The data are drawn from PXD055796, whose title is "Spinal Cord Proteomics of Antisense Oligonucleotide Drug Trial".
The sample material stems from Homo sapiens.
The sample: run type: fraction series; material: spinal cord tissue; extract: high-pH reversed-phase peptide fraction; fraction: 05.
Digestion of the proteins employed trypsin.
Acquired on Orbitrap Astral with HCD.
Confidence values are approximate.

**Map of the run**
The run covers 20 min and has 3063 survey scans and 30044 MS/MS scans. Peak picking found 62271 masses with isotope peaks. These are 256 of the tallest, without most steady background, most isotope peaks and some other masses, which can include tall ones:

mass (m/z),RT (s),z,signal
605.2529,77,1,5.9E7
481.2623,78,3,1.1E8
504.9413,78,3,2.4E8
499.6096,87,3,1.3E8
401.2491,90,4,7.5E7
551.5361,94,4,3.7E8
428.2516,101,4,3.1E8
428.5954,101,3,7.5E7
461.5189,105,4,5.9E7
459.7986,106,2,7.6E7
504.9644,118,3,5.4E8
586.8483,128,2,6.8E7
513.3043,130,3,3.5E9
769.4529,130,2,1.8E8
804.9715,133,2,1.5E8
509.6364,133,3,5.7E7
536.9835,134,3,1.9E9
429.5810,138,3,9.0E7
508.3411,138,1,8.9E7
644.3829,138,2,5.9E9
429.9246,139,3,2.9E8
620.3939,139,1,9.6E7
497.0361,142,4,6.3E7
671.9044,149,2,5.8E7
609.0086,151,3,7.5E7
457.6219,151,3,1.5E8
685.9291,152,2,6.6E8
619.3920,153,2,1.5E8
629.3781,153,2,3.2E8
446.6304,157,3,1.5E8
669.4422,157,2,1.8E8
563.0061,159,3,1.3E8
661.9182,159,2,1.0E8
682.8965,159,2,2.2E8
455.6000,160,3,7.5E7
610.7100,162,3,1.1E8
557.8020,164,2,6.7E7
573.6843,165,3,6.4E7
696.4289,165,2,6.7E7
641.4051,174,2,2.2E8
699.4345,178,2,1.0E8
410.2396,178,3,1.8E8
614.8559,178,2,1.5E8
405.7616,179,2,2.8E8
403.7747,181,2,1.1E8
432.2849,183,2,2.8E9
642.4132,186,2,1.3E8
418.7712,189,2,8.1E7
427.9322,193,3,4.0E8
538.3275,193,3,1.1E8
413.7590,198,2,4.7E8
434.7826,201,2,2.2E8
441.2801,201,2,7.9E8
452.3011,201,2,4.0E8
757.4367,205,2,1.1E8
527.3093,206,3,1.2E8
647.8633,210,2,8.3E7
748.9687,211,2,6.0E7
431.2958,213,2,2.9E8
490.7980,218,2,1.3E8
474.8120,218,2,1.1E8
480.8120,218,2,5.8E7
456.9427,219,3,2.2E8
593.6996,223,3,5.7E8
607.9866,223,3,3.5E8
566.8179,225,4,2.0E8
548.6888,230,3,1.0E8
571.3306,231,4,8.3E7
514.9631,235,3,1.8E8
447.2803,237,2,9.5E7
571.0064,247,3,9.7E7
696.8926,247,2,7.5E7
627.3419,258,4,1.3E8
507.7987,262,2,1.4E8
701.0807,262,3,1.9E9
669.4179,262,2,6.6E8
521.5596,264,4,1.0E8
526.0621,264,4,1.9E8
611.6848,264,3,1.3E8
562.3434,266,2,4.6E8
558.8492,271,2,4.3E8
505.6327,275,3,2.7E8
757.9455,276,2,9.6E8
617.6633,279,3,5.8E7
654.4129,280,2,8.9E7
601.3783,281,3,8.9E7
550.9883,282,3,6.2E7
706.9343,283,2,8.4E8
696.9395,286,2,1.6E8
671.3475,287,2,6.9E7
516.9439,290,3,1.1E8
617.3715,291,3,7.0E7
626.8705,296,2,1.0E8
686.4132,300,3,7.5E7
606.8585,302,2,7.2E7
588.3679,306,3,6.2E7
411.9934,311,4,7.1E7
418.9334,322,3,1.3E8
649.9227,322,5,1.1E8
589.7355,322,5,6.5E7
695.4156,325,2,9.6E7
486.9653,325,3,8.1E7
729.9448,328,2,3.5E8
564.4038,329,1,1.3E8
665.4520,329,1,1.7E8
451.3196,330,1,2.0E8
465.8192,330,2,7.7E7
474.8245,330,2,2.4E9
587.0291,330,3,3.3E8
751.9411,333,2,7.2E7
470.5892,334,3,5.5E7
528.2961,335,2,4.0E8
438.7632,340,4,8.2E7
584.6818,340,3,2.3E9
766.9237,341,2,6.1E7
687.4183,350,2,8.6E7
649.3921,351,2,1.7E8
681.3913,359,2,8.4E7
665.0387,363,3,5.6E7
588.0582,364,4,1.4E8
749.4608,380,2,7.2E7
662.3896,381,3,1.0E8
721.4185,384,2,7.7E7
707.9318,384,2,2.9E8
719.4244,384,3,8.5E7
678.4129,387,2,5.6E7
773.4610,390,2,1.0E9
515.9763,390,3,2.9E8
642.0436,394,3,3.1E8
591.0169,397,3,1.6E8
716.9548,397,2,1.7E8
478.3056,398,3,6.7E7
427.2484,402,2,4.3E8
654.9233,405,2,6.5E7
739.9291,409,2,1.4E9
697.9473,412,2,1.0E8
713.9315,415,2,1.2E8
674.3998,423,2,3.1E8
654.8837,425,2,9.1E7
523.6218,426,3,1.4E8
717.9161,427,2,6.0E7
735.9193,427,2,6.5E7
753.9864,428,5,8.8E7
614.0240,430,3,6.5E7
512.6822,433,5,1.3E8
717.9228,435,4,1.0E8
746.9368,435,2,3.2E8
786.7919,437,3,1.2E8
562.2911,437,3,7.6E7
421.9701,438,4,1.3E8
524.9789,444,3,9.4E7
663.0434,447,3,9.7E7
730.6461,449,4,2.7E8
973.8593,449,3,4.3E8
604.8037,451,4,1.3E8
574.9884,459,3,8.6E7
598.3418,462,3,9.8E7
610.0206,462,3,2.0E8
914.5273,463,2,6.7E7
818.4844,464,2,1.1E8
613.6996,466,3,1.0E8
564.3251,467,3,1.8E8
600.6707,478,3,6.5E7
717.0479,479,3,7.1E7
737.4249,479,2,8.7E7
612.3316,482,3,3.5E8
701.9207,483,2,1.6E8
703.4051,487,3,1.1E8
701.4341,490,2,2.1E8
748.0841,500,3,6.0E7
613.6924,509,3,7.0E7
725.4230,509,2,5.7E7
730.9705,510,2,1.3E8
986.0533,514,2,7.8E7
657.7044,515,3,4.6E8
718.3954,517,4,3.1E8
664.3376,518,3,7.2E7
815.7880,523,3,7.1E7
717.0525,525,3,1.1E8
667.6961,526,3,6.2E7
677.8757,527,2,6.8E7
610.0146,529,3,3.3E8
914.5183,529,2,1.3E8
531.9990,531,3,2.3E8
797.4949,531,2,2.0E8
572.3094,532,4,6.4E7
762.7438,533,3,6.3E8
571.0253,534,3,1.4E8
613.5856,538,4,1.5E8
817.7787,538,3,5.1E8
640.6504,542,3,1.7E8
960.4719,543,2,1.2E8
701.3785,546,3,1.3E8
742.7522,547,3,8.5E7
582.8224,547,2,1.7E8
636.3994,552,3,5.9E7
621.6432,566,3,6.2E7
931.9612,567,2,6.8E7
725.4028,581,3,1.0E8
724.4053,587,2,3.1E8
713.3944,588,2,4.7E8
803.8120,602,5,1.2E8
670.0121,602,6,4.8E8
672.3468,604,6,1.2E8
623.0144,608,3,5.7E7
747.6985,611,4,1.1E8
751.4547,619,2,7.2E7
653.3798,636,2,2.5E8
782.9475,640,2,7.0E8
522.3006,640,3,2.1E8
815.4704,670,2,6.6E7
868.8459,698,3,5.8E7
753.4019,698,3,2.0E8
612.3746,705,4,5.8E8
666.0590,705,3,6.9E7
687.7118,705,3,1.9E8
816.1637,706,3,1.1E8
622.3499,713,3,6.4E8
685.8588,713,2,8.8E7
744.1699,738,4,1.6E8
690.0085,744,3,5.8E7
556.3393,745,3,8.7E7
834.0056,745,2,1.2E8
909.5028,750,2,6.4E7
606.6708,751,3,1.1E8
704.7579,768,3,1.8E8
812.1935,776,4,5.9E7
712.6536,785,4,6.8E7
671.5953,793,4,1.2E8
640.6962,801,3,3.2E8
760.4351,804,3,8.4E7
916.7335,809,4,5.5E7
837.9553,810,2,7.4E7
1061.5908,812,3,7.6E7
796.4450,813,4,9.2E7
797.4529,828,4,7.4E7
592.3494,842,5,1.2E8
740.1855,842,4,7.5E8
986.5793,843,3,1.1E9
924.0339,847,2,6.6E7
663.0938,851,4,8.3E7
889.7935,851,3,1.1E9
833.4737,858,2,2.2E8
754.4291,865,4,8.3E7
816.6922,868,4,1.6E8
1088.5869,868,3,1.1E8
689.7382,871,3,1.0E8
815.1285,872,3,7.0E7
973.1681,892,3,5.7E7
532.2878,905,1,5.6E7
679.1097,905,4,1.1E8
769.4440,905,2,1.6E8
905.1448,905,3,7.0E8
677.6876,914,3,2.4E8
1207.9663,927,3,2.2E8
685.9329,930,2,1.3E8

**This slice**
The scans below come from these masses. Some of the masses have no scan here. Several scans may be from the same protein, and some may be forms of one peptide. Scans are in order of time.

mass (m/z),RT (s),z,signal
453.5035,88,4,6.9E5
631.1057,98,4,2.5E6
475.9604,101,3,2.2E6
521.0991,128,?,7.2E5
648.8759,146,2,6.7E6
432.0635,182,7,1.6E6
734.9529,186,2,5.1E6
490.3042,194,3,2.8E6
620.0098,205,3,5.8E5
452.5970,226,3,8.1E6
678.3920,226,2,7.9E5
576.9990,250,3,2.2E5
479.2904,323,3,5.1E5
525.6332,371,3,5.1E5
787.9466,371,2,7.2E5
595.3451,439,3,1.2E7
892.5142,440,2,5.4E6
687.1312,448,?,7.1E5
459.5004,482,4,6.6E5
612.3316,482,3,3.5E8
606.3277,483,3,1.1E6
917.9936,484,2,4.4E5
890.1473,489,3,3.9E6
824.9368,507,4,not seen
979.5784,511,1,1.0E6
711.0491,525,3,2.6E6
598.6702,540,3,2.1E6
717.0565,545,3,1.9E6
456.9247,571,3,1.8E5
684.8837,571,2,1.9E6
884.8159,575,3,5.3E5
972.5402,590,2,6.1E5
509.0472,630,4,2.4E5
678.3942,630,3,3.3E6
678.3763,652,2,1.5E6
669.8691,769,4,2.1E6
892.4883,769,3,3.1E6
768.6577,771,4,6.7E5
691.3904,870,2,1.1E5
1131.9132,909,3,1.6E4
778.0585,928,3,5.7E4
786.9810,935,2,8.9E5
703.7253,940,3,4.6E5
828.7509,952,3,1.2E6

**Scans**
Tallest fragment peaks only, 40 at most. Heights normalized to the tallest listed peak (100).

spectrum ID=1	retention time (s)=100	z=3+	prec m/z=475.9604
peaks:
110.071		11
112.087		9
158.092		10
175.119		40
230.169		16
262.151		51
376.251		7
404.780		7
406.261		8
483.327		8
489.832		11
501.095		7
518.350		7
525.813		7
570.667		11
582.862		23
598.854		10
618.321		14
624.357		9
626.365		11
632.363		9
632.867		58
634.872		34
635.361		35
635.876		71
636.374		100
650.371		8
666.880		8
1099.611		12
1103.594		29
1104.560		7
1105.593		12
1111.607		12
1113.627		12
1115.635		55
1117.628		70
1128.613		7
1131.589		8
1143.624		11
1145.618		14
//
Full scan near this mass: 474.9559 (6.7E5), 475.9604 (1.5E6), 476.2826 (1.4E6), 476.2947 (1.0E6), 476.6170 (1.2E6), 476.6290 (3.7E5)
Suggested sequence: [+304.2071]-AK[+304.2071]GLGESR, 0.99
From: Myelin protein P0 (MPZ, P25189)
Annotation:
ion	m/z
imm. R-NH3	112.087
y1-NH3	158.092
y1	175.119
y2	262.151
b1	376.251
b2++	404.780
b4++	489.832
y7++	525.813
b6++	582.862
y6	618.321

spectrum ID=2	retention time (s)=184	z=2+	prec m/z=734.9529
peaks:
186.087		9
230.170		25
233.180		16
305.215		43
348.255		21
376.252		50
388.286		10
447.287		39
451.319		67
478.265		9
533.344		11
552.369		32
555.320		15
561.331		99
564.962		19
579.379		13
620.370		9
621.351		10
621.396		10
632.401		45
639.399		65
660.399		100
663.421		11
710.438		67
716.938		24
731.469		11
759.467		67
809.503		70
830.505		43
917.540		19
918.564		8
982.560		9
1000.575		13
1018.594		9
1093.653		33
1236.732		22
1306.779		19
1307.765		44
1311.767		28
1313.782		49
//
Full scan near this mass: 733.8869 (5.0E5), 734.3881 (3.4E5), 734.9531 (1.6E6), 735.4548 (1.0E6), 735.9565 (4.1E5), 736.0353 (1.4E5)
Suggested sequence: [+304.2071]-AANVVASTK[+304.2071], 0.99
From: Huntingtin-interacting protein 1-related protein (HIP1R, O75146)
Annotation:
ion	m/z
int. AN	186.087
cleaved tag	305.215
a1	348.255
b1	376.252
b2	447.287
y1	451.319
y2	552.369
b3	561.331
y3-H2O	621.396
a4	632.401
y3	639.399
b4	660.399
y4	710.438
a5	731.469
b5	759.467
y5	809.503
b6	830.505
b7	917.540
b8-H2O	1000.575
b8	1018.594
y8	1093.653

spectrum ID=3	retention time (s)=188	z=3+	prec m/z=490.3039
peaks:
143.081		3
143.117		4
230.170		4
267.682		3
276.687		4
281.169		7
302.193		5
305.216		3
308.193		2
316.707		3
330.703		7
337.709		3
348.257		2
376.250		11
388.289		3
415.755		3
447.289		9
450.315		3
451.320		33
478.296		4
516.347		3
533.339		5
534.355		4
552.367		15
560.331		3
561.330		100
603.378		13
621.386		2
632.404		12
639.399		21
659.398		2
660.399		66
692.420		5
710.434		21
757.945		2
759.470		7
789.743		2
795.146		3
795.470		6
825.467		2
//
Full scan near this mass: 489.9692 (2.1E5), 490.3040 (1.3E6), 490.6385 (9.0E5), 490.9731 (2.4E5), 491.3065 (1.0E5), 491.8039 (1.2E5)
Same neutral mass as scan 2, in a different charge state and at about the same time. Recurring here: scan 2's b2, b3, b4, b5, y1, y2, y3 and y4.
Suggested sequence: [+304.2071]-AANVVASTK[+304.2071], 0.99
From: Huntingtin-interacting protein 1-related protein (HIP1R, O75146)
Annotation:
ion	m/z
y2-H2O++	267.682
y2++	276.687
cleaved tag	305.216
a1	348.257
b1	376.250
b2	447.289
y1	451.320
a3	533.339
y2-H2O	534.355
y2	552.367
b3	561.330
y3-H2O	621.386
a4	632.404
y3	639.399
b4	660.399
y4-H2O	692.420
y4	710.434
b5	759.470

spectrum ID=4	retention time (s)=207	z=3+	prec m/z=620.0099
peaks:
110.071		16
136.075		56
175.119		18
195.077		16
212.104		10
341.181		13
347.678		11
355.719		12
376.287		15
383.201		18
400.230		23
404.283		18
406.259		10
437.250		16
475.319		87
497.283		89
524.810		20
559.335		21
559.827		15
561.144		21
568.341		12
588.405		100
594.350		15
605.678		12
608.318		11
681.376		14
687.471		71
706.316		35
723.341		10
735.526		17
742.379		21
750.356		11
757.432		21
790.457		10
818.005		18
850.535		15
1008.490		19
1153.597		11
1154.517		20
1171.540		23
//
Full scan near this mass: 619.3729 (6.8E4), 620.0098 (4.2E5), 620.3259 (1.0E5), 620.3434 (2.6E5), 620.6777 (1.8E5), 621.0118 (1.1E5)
Suggested sequence: no confident match

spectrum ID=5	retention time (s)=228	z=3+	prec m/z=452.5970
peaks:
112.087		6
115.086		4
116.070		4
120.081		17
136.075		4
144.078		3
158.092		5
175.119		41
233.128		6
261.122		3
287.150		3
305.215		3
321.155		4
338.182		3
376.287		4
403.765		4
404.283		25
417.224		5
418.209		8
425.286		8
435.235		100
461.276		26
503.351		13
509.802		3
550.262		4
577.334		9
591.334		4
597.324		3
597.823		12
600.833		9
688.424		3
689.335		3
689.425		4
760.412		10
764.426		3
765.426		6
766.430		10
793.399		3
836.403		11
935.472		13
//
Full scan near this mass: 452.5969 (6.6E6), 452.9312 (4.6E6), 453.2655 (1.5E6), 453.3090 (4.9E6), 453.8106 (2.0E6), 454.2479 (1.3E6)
Suggested sequence: [+304.2071]-VVFRDPYR, 0.99
From: Large ribosomal subunit protein uL2 (RPL8, P62917)
Annotation:
ion	m/z
imm. R-NH3	112.087
imm. F	120.081
imm. Y	136.075
y1-NH3	158.092
y1	175.119
int. PY-CO	233.128
int. PY	261.122
cleaved tag	305.215
y2-NH3	321.155
y2	338.182
a1	376.287
b4++	403.765
b1	404.283
y3-H2O	417.224
y3-NH3	418.209
y3	435.235
b5++	461.276
b2	503.351
b6++	509.802
y4	550.262
b7++	591.334
y5-NH3	689.335
y6-NH3	836.403
y7-NH3	935.472

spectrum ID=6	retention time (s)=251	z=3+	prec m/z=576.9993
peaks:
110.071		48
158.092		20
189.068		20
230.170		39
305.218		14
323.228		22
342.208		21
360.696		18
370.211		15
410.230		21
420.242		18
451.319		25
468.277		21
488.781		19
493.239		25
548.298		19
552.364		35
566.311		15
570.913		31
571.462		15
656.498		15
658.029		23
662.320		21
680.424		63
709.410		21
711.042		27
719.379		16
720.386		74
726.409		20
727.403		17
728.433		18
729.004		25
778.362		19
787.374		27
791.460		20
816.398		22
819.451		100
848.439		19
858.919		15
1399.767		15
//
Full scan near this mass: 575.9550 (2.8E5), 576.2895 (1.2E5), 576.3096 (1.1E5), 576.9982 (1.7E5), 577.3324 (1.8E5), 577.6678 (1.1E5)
Suggested sequence: [+304.2071]-SSSPGVVMGATK[+304.2071], 0.99
From: AP-4 complex subunit beta-1 (AP4B1, Q9Y6B7)
Annotation:
ion	m/z
y1	451.319
b3-H2O	548.298
y2	552.364
b3	566.311
y4	680.424
b5	720.386
a6	791.460
b6	819.451

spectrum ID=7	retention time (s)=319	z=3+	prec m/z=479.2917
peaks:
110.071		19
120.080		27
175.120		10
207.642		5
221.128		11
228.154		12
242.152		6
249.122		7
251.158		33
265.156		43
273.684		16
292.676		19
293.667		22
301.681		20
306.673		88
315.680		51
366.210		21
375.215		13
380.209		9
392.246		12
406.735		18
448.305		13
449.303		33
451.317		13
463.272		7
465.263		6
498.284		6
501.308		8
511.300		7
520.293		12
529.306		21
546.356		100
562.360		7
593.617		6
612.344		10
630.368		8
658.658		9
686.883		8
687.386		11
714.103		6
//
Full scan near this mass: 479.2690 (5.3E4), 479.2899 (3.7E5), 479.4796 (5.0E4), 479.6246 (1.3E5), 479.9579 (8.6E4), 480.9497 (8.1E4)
Suggested sequence: unknown

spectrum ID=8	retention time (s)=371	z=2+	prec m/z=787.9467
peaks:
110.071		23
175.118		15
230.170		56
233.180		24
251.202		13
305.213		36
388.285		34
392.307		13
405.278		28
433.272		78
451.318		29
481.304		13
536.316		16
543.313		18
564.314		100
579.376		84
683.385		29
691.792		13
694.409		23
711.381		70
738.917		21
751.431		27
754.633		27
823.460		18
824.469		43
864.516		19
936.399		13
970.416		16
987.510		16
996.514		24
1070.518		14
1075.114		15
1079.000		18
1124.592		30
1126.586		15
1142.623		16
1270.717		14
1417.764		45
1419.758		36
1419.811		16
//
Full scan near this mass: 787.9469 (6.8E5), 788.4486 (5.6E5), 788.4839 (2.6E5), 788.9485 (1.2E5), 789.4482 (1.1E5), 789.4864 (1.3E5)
Suggested sequence: [+304.2071]-QMFIGDGAK[+304.2071], 0.99
From: 26S proteasome regulatory subunit 6A (PSMC3, P17980)
Annotation:
ion	m/z
cleaved tag	305.213
a1	405.278
b1	433.272
y1	451.318
a2	536.316
b2	564.314
y3	579.376
a3	683.385
y4	694.409
b3	711.381
y5	751.431
b4	824.469
y6	864.516
b6	996.514
b8	1124.592
y8	1142.623

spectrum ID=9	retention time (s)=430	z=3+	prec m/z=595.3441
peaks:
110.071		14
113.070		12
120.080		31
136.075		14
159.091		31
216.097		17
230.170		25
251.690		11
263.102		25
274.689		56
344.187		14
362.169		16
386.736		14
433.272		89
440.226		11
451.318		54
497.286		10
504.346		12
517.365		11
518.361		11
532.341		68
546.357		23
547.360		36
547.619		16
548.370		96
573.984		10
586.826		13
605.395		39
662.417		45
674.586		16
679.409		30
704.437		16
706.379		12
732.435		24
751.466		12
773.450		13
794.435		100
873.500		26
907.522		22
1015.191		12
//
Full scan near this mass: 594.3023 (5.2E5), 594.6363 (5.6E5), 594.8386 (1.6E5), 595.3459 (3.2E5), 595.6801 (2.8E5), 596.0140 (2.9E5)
Suggested sequence: [+304.2071]-QVFDLSQGGPK[+304.2071], 0.99
From: Diacylglycerol kinase zeta (DGKZ, Q13574)
Annotation:
ion	m/z
imm. F	120.080
int. SQ	216.097
int. FD	263.102
y2++	274.689
int. VFD	362.169
b1	433.272
y1	451.318
a2	504.346
b2	532.341
y2	548.370
y3	605.395
y4	662.417
b3	679.409
y5-NH3	773.450
b4	794.435
b5	907.522

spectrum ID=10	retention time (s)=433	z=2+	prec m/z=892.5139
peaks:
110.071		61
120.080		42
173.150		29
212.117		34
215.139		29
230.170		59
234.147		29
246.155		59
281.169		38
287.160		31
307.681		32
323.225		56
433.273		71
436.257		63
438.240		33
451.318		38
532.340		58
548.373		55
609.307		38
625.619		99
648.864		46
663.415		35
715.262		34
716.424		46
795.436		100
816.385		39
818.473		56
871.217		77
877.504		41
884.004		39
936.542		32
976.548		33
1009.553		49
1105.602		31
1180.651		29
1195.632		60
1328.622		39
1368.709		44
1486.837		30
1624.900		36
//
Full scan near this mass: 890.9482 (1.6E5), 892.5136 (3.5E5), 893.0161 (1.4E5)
The same neutral mass as scan 9, at another charge and at about the same time. Recurring here: scan 9's b1, b2, y1 and y2.
Suggested sequence: [+304.2071]-QVFDLSQGGPK[+304.2071], 0.99
From: Diacylglycerol kinase zeta (DGKZ, Q13574)
Annotation:
ion	m/z
imm. F	120.080
b1	433.273
y1	451.318
b2	532.340
y2	548.373
y6	877.504
parent-NH3++	884.004
b6-H2O	976.548
y8	1105.602

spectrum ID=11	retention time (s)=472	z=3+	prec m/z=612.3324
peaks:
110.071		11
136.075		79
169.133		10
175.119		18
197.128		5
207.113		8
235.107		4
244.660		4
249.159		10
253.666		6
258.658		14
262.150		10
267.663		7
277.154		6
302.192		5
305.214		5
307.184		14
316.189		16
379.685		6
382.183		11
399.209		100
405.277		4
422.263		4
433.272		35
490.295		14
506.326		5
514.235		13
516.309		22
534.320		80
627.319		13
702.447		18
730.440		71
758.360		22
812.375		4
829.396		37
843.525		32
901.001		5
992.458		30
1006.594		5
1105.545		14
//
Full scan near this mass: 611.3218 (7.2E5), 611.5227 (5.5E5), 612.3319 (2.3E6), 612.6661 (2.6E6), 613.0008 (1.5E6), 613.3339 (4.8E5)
Suggested sequence: [+304.2071]-QTPVLYAMLDHSR, 0.99
From: Myelin protein P0 (MPZ, P25189)
Annotation:
ion	m/z
imm. H	110.071
imm. Y	136.075
int. PV-CO	169.133
y1	175.119
int. PV	197.128
int. YA-CO	207.113
int. YA	235.107
int. LY-CO	249.159
y2	262.150
int. LY	277.154
cleaved tag	305.214
y6++	379.685
y3-NH3	382.183
y3	399.209
a1	405.277
b1	433.272
a2	506.326
y4	514.235
b2-H2O	516.309
b2	534.320
y5	627.319
a4	702.447
b4	730.440
y6	758.360
y7-NH3	812.375
y7	829.396
b5	843.525
y8	992.458
b6	1006.594
y9	1105.545

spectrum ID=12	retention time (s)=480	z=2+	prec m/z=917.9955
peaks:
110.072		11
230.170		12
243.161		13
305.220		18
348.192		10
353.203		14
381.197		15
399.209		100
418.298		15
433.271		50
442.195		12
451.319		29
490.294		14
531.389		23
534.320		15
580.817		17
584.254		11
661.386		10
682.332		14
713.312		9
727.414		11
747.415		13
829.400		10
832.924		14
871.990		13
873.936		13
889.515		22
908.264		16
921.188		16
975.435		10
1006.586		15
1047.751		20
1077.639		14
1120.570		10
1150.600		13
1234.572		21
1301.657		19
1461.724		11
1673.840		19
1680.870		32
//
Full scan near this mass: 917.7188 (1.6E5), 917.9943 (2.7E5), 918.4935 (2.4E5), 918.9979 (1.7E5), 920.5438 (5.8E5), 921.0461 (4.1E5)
The same neutral mass as scan 11, in a different charge state and at about the same time. Recurring here: that scan's b1, b2, b6, y3 and y7.
Suggested sequence: [+304.2071]-QTPVLYAMLDHSR, 0.90
From: Myelin protein P0 (MPZ, P25189)
Annotation:
ion	m/z
imm. H	110.072
int. LYA	348.192
y3-H2O	381.197
y3	399.209
b1	433.271
b2	534.320
y7	829.400
y8-NH3	975.435
b6	1006.586
b7	1077.639
y11	1301.657

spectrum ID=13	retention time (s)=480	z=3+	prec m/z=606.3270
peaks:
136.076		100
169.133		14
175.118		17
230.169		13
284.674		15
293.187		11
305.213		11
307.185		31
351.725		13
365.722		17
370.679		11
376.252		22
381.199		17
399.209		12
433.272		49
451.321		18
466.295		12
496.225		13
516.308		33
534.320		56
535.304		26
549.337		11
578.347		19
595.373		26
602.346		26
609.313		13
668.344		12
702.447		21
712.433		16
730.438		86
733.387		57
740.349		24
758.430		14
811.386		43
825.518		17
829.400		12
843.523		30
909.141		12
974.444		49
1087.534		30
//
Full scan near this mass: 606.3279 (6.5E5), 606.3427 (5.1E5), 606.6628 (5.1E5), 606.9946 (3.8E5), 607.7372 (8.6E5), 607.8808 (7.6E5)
Suggested sequence: unassigned

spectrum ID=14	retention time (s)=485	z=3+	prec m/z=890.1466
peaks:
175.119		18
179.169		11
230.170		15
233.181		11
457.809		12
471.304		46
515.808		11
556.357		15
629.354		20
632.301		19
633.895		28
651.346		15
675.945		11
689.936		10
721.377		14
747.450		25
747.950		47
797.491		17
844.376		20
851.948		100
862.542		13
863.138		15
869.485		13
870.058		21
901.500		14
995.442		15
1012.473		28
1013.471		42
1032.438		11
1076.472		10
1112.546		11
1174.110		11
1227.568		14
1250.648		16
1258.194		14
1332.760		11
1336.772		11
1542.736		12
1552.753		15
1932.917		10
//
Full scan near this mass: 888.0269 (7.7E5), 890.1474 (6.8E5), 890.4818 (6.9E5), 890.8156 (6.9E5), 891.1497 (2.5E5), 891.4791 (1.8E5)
Suggested sequence: [+304.2071]-K[+304.2071]GFIGPGIDVPAPDM[+15.9949]STGER, 0.90
From: Glutamate dehydrogenase 1, mitochondrial (GLUD1, P00367)
Annotation:
ion	m/z
y1	175.119
b3++	471.304
b5++	556.357
y6-CH4SO	632.301
b8++	689.936
b9++	747.450
y8-CH4SO	844.376
y10	1076.472

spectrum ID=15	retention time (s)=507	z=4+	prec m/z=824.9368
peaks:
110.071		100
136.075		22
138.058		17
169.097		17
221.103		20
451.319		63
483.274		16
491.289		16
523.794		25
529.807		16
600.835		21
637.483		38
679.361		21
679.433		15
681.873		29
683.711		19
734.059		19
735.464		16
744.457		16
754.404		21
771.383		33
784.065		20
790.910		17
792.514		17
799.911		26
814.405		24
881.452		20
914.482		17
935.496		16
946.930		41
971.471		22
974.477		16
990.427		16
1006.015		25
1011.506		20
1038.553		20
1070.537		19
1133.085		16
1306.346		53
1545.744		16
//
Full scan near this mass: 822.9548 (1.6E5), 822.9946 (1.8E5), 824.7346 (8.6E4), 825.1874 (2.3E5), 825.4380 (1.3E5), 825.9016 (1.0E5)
Suggested sequence: [+304.2071]-LVSGM[+15.9949]QHPGSAGGVYETTQHFIDIK[+304.2071], 0.60; or something else, 0.40
From: Protein ERGIC-53 (LMAN1, P49257), if the peptide is right
Annotation:
ion	m/z
imm. H	110.071
imm. Y	136.075
y1	451.319
y3	679.433
b5-CH4SO	744.457
b14-H2O++	790.910
y4	792.514
b14++	799.911
b15++	881.452

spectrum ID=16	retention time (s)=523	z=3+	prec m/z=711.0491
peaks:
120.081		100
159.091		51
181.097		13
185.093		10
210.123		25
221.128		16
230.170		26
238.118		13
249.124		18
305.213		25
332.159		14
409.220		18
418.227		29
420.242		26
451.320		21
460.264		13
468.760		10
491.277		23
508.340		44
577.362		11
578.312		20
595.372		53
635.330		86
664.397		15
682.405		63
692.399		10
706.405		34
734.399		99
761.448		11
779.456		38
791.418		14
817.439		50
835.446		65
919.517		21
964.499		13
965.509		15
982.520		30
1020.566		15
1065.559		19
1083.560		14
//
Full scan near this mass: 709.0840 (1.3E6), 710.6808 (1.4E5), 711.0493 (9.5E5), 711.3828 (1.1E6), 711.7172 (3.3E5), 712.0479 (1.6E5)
Suggested sequence: unassigned

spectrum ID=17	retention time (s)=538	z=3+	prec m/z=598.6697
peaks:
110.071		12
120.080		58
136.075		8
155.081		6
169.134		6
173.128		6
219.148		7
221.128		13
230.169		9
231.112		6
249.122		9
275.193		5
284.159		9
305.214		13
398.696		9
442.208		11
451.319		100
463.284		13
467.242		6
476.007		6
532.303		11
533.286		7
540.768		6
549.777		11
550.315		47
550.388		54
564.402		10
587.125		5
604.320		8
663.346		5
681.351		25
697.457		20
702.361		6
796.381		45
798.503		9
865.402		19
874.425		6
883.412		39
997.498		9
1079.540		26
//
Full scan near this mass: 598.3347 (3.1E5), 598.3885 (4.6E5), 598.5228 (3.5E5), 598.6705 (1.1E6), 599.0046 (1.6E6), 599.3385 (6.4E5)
Suggested sequence: [+304.2071]-SASMDSLTFVK[+304.2071], 0.99
From: Carnitine O-acetyltransferase (CRAT, P43155)
Annotation:
ion	m/z
imm. F	120.080
int. TF-CO	221.128
int. TF-H2O	231.112
int. TF	249.122
cleaved tag	305.214
y1	451.319
b2	463.284
b3-H2O	532.303
b3	550.315
y2	550.388
b4-H2O	663.346
b4	681.351
y3	697.457
b5	796.381
y4	798.503
b6-H2O	865.402
b6	883.412
b8-H2O	1079.540

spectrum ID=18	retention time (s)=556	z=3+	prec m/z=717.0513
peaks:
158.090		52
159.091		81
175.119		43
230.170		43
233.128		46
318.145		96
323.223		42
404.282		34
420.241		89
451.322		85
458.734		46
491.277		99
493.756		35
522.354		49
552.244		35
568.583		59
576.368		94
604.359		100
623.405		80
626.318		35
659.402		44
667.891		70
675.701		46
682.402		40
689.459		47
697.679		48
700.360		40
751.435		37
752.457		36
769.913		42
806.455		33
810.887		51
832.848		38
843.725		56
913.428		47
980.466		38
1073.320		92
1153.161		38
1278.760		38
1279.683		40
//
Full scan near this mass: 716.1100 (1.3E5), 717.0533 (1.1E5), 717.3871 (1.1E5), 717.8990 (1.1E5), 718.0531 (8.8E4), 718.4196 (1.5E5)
Suggested sequence: [+304.2071]-DASGVTFTWTPSSGK[+304.2071], 0.90
From: Immunoglobulin heavy constant alpha 1 (IGHA1, P01876)
Annotation:
ion	m/z
imm. W	159.091
b1	420.241
y1	451.322
b2	491.277
y4	682.402

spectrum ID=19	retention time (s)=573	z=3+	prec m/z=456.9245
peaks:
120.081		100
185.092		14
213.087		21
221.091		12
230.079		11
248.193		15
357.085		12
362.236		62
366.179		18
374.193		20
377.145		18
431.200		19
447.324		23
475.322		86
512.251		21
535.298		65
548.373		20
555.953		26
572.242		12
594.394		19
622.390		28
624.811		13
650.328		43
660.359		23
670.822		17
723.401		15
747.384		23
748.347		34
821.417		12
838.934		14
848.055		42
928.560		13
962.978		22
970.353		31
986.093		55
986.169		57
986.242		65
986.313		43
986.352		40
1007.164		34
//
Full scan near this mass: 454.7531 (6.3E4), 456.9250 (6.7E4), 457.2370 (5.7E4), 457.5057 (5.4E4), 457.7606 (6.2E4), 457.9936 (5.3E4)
Suggested sequence: [+304.2071]-GLFPDNFVR, 0.99
From: SH3 domain-containing kinase-binding protein 1 (SH3KBP1, Q96B97)
Annotation:
ion	m/z
imm. F	120.081
b1	362.236
y6++	374.193
int. DNF	377.145
a2	447.324
b2	475.322
y4	535.298
a3	594.394
b3	622.390
y5	650.328
y6	747.384

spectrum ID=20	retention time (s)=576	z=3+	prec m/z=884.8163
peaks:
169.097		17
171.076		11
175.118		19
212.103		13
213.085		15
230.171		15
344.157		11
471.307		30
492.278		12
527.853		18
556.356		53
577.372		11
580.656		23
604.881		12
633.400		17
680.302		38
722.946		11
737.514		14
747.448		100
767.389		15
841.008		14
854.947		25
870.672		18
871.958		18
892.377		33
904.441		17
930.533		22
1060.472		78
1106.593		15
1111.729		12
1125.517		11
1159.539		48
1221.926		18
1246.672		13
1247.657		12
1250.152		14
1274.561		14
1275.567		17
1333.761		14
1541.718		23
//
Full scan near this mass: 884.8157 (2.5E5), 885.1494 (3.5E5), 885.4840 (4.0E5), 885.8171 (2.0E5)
Against scan 14, the neutral mass is about 15.99 Da lighter. The peaks in common include that scan's b3++, b5++, b9++ and y1. Moved by the same mass: that scan's y10 to 1060.472.
Suggested sequence: [+304.2071]-K[+304.2071]GFIGPGIDVPAPDMSTGER, 0.99
From: Glutamate dehydrogenase 1, mitochondrial (GLUD1, P00367)
Annotation:
ion	m/z
int. PA	169.097
y1	175.118
int. GPG	212.103
int. PD	213.085
y3-NH3	344.157
b3++	471.307
b4++	527.853
b5++	556.356
b6++	604.881
b7++	633.400
y6	680.302
b1	737.514
b9++	747.448
y8	892.377
y10	1060.472
y11	1159.539
y12	1274.561
y12 isotope	1275.567
y15	1541.718

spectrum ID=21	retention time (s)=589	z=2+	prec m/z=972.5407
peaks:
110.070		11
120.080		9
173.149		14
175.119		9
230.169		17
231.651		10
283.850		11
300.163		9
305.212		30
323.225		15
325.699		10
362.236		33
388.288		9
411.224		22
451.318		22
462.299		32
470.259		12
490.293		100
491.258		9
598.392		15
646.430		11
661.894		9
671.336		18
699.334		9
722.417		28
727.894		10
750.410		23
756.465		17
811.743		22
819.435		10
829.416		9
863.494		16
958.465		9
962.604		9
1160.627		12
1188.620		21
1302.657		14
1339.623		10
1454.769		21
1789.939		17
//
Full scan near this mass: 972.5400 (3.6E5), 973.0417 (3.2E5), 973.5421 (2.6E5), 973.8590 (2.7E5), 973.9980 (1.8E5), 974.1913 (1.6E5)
Suggested sequence: [+304.2071]-GQPYID[-18.0106]EVGTFK[+304.2071], 0.45; or [+304.2071]-GQPYIDE[-18.0106]VGTFK[+304.2071], 0.45
From: Myelin protein P0 (MPZ, P25189)
Annotation under the best match:
ion	m/z
imm. F	120.080
cleaved tag	305.212
b1	362.236
y1	451.318
a2	462.299
b2	490.293
y2	598.392
int. PYID[-18.0106]EV	699.334
a4	722.417
y10++	727.894
b4	750.410
b5	863.494
a8	1160.627
b8	1188.620

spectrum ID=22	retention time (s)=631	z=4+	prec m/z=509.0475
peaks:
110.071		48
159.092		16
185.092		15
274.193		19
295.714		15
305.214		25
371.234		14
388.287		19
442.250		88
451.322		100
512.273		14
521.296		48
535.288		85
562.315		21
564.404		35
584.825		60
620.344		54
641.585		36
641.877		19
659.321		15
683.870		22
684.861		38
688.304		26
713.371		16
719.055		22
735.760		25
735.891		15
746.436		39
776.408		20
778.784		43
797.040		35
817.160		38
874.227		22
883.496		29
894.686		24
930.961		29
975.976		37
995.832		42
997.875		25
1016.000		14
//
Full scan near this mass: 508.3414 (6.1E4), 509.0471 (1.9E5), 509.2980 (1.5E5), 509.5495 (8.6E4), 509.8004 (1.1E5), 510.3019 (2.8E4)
Suggested sequence: [+304.2071]-EQALHWVAETLK[+304.2071], 0.99
From: Glutathione hydrolase 7 (GGT7, Q9UJ14)
Annotation:
ion	m/z
imm. H	110.071
imm. W	159.092
y2-NH3++	274.193
cleaved tag	305.214
b5++	442.250
y1	451.322
b6++	535.288
b2	562.315
y2	564.404
b7++	584.825
b8++	620.344
b9++	684.861
b4	746.436
b5	883.496

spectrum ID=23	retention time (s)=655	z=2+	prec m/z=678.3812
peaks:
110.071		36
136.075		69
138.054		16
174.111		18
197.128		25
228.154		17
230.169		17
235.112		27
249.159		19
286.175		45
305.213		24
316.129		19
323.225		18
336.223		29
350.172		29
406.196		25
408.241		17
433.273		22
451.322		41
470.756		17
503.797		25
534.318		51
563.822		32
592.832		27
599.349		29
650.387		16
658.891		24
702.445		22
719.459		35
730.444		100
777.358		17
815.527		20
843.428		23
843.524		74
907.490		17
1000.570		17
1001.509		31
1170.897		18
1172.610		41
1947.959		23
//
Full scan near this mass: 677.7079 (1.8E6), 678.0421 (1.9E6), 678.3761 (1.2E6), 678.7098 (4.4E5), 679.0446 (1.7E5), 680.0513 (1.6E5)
Relative to scan 11, this peptide measures about 479.23 Da lighter. Shared peaks include scan 11's b1, b2, b4 and b5. Shifted by that mass: that scan's y7 to 350.172 (y3 here).
Suggested sequence: [+304.2071]-QTPVLYAM[+15.9949]L, 0.99
From: Myelin protein P0 (MPZ, P25189)
Annotation:
ion	m/z
imm. Y	136.075
y3-CH4SO	286.175
cleaved tag	305.213
y3	350.172
b1	433.273
b2	534.318
a4	702.445
b4	730.444
a5	815.527
b5	843.524

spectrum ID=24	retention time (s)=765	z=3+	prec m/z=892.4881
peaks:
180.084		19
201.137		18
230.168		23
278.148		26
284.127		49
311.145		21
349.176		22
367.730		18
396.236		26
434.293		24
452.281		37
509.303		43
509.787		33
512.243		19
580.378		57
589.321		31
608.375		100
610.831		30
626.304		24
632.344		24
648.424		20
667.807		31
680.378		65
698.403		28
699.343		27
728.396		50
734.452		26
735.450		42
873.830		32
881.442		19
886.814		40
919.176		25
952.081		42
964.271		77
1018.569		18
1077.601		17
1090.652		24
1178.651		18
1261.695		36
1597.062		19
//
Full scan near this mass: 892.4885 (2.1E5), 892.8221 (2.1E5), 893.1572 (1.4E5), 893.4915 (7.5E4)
Suggested sequence: [+304.2071]-FGVPAEGRTPPPFPGEPWK[+304.2071] selected as M+1, 0.30; or something else, 0.70
From: Heat shock protein beta-8 (HSPB8, Q9UJY1), if the peptide is right
Annotation:
ion	m/z
int. PGE	284.127
y3++	367.730
y1-NH3	434.293
b1	452.281
b2	509.303
a3	580.378
b3	608.375
y10++	728.396
y3	734.452
y3 isotope	735.450
y8	1261.695

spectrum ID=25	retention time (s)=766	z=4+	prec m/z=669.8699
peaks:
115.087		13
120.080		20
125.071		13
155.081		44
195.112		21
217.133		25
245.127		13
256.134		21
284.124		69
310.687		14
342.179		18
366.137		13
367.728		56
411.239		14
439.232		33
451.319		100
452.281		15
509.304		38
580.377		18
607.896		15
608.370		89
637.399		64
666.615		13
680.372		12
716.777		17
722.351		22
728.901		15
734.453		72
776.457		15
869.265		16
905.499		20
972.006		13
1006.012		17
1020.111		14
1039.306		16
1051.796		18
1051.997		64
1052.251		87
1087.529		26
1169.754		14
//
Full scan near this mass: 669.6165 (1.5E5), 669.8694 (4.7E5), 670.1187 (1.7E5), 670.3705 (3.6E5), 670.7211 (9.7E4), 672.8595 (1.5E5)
Suggested sequence: [+304.2071]-FGVPAEGRTPPPFPGEPWK[+304.2071] selected as M+2, 0.90
From: Heat shock protein beta-8 (HSPB8, Q9UJY1)
Annotation:
ion	m/z
imm. F	120.080
int. PG	155.081
int. PP	195.112
int. PF-CO	217.133
int. PF	245.127
int. PGE	284.124
y2-NH3++	310.687
int. PPF	342.179
y3++	367.728
int. PPPF	439.232
y1	451.319
b1	452.281
b2	509.304
a3	580.377
b3	608.370
y2	637.399
y3	734.453
b5	776.457
b6	905.499

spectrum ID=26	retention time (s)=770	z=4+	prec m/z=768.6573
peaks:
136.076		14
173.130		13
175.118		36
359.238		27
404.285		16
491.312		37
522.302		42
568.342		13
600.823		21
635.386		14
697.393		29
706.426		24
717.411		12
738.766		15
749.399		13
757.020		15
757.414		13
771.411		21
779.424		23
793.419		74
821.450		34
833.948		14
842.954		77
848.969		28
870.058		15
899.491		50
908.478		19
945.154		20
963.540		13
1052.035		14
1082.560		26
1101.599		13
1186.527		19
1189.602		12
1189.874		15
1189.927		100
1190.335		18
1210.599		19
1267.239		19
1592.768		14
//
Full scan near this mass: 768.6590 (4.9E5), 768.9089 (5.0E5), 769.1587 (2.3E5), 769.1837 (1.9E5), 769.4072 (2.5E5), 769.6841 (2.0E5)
Suggested sequence: [+304.2071]-VSPETVDSVIM[+15.9949]GNVLQSSSDAIYLAR, 0.90
From: 3-ketoacyl-CoA thiolase, mitochondrial (ACAA2, P42765)
Annotation:
ion	m/z
imm. Y	136.076
y1	175.118
y3	359.238
b1	404.285
b2	491.312
y4	522.302
y5	635.386
y6	706.426
b4	717.411
y7	821.450
y8	908.478
y10	1082.560
y11	1210.599

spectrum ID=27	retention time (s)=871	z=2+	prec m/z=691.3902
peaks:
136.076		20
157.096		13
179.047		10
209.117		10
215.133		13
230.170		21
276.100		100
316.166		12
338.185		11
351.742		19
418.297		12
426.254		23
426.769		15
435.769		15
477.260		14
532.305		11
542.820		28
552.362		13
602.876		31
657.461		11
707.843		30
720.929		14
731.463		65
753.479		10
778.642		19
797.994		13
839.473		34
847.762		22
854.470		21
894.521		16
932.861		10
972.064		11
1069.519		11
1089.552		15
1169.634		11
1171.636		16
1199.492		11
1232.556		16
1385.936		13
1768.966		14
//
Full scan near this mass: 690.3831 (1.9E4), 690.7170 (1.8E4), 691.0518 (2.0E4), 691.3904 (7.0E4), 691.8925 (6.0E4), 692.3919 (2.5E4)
Suggested sequence: [+304.2071]-LALEYIVPC[+57.0215], 0.90; or [+304.2071]-IALEYIVPC[+57.0215], 0.10
From: Egl nine homolog 1 (EGLN1, Q9GZT9) (or a close relative)
Annotation under the best match:
ion	m/z
imm. Y	136.076
y1	179.047
y2	276.100
b1	418.297
b4	731.463
b5	894.521

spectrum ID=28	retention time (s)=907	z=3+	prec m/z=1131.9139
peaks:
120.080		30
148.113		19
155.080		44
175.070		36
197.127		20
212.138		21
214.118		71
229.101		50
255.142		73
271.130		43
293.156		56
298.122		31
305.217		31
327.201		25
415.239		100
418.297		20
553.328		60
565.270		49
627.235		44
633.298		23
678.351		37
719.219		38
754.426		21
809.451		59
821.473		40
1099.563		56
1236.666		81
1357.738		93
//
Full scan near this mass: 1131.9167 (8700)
Suggested sequence: no reliable match

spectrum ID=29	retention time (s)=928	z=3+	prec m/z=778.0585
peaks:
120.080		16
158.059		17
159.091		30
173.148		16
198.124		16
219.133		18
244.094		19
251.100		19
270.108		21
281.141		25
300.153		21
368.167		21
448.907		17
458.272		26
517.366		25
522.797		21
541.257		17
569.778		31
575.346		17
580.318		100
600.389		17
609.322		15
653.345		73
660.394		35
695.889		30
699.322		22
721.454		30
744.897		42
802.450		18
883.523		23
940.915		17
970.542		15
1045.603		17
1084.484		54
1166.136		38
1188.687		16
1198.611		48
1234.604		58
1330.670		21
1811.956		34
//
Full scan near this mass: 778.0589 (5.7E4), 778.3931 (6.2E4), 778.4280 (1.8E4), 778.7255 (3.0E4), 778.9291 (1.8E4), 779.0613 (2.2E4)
Suggested sequence: [+304.2071]-GVFHGIENFINEASYMSI, 0.75; or something else, 0.25
From: Glutamate dehydrogenase 1, mitochondrial (GLUD1, P00367) (or a close relative), if the peptide is right
Annotation:
ion	m/z
imm. F	120.080
y2	219.133
b6++	458.272
b7++	522.797
b9++	653.345
b5	802.450

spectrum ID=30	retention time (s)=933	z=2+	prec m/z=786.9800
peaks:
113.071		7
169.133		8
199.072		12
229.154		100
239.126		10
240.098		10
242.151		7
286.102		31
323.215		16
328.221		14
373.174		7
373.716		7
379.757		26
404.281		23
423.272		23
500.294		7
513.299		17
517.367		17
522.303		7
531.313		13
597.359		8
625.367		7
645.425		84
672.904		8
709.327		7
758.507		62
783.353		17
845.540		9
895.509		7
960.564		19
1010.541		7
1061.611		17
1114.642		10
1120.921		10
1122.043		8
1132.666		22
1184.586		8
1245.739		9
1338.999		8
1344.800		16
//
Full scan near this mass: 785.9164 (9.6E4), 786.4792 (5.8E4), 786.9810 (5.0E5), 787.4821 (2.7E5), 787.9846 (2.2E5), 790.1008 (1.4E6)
Suggested sequence: [+304.2071]-VLQLSDTAIVPI, 0.99
From: Coronin-7 (CORO7, P57737)
Annotation:
ion	m/z
y2	229.154
int. LQ	242.151
y3	328.221
b1	404.281
b2	517.367
b3	645.425
b4	758.507
b5	845.540
b6	960.564
b7	1061.611
b8-H2O	1114.642
b9	1245.739
b10	1344.800

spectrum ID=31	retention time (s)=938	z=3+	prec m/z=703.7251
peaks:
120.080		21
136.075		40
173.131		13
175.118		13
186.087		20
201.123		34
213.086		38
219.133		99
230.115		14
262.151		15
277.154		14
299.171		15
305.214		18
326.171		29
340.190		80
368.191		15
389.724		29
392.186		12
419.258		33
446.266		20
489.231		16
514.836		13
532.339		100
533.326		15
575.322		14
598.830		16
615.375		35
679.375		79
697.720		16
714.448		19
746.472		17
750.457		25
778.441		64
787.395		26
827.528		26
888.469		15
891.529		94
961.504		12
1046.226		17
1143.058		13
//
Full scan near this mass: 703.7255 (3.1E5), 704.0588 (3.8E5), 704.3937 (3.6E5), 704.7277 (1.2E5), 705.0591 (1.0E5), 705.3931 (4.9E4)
Suggested sequence: [+304.2071]-NIM[+15.9949]VIPDLYLNAGGVTV, 0.90
From: Glutamate dehydrogenase 1, mitochondrial (GLUD1, P00367)
Annotation:
ion	m/z
imm. Y	136.075
int. NA	186.087
y2-H2O	201.123
int. PD	213.086
y2	219.133
int. LY	277.154
int. LNA	299.171
cleaved tag	305.214
int. IPD	326.171
b1	419.258
int. PDLY	489.231
b2	532.339
b3-CH4SO	615.375
b3	679.375
parent-H2O+++	697.720
b4-CH4SO	714.448
b4	778.441
b5-CH4SO	827.528
b5	891.529

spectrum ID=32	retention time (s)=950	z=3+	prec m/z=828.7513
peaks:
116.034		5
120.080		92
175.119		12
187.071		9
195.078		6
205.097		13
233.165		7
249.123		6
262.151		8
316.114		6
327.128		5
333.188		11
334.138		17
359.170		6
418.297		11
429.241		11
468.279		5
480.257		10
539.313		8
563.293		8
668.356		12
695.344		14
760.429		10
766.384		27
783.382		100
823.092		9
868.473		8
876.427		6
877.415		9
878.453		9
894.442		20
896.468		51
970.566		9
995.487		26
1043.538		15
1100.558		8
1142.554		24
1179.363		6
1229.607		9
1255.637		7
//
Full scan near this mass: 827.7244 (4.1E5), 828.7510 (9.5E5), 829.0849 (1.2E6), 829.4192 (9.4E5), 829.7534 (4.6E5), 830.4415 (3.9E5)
Suggested sequence: [+304.2071]-YAEDIFGELFTQANTFASR, 0.99
From: Actin-binding protein WASF2 (WASF2, Q9Y6W5)
Annotation:
ion	m/z
imm. F	120.080
y1	175.119
int. GE	187.071
int. FG	205.097
int. FT	249.123
y2	262.151
int. AED	316.114
y3	333.188
int. FGE	334.138
b1	468.279
y4	480.257
b2	539.313
y5-H2O	563.293
b3	668.356
y6	695.344
y7	766.384
b4	783.382
a5	868.473
y8-H2O	876.427
y8-NH3	877.415
b5-H2O	878.453
y8	894.442
b5	896.468
y9	995.487
b6	1043.538
b7	1100.558
y10	1142.554
b8	1229.607
y11	1255.637

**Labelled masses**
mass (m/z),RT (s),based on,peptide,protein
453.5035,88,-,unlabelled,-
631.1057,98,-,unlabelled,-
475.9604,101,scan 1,[+304.2071]-AK[+304.2071]GLGESR,MPZ
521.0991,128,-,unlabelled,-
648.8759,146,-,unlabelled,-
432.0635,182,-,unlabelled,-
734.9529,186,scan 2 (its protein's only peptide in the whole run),[+304.2071]-AANVVASTK[+304.2071],HIP1R (rests on one peptide)
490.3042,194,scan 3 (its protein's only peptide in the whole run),[+304.2071]-AANVVASTK[+304.2071],HIP1R (rests on one peptide)
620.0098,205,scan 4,unlabelled,-
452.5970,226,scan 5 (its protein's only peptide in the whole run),[+304.2071]-VVFRDPYR,RPL8 (rests on one peptide)
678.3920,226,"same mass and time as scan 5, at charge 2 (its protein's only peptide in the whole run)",[+304.2071]-VVFRDPYR,RPL8 (rests on one peptide)
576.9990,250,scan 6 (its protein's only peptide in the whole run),[+304.2071]-SSSPGVVMGATK[+304.2071],AP4B1 (rests on one peptide)
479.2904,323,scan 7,unlabelled,-
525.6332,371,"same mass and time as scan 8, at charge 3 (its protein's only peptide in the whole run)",[+304.2071]-QMFIGDGAK[+304.2071],PSMC3 (rests on one peptide)
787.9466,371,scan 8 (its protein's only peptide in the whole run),[+304.2071]-QMFIGDGAK[+304.2071],PSMC3 (rests on one peptide)
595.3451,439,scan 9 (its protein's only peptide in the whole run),[+304.2071]-QVFDLSQGGPK[+304.2071],DGKZ (rests on one peptide)
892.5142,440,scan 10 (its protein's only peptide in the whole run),[+304.2071]-QVFDLSQGGPK[+304.2071],DGKZ (rests on one peptide)
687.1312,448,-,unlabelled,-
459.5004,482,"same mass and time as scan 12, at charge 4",[+304.2071]-QTPVLYAMLDHSR,MPZ
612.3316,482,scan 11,[+304.2071]-QTPVLYAMLDHSR,MPZ
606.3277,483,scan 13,unlabelled,-
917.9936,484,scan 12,[+304.2071]-QTPVLYAMLDHSR,MPZ
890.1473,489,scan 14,[+304.2071]-K[+304.2071]GFIGPGIDVPAPDM[+15.9949]STGER,GLUD1
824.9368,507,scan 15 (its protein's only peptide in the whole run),[+304.2071]-LVSGM[+15.9949]QHPGSAGGVYETTQHFIDIK[+304.2071] (uncertain),"LMAN1, if the peptide is right (rests on one peptide)"
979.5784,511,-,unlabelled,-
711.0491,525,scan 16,unlabelled,-
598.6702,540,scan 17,[+304.2071]-SASMDSLTFVK[+304.2071],CRAT
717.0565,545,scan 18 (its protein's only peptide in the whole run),[+304.2071]-DASGVTFTWTPSSGK[+304.2071],IGHA1 (rests on one peptide)
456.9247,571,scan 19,[+304.2071]-GLFPDNFVR,SH3KBP1
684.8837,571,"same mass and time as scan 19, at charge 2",[+304.2071]-GLFPDNFVR,SH3KBP1
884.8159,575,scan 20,[+304.2071]-K[+304.2071]GFIGPGIDVPAPDMSTGER,GLUD1
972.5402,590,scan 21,[+304.2071]-GQPYID[-18.0106]EVGTFK[+304.2071] (site uncertain),MPZ
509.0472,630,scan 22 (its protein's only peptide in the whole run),[+304.2071]-EQALHWVAETLK[+304.2071],GGT7 (rests on one peptide)
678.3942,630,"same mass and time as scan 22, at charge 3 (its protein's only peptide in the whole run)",[+304.2071]-EQALHWVAETLK[+304.2071],GGT7 (rests on one peptide)
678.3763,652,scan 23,[+304.2071]-QTPVLYAM[+15.9949]L,MPZ
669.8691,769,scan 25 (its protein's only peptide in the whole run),[+304.2071]-FGVPAEGRTPPPFPGEPWK[+304.2071] selected as M+2,HSPB8 (rests on one peptide)
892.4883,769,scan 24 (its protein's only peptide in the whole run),[+304.2071]-FGVPAEGRTPPPFPGEPWK[+304.2071] selected as M+1 (only a guess),"HSPB8, if the peptide is right (rests on one peptide)"
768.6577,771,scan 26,[+304.2071]-VSPETVDSVIM[+15.9949]GNVLQSSSDAIYLAR,ACAA2
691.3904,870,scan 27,[+304.2071]-LALEYIVPC[+57.0215],EGLN1 (or a close relative)
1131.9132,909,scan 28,unlabelled,-
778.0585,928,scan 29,[+304.2071]-GVFHGIENFINEASYMSI (uncertain),"GLUD1 (or a close relative), if the peptide is right"
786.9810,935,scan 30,[+304.2071]-VLQLSDTAIVPI,CORO7
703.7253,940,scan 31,[+304.2071]-NIM[+15.9949]VIPDLYLNAGGVTV,GLUD1
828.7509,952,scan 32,[+304.2071]-YAEDIFGELFTQANTFASR,WASF2

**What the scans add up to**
- Scans 1, 11, 12, 21 and 23: 4 peptides of Myelin protein P0 (MPZ, P25189). These scans cover residues 85-96, 215-227 and 237-244 of its 248 residues.
- Scans 14, 20 and 31: 2 peptides of Glutamate dehydrogenase 1, mitochondrial (GLUD1, P00367). These scans cover residues 212-231 and 421-437 of its 558 residues. Scan 29 may belong here too.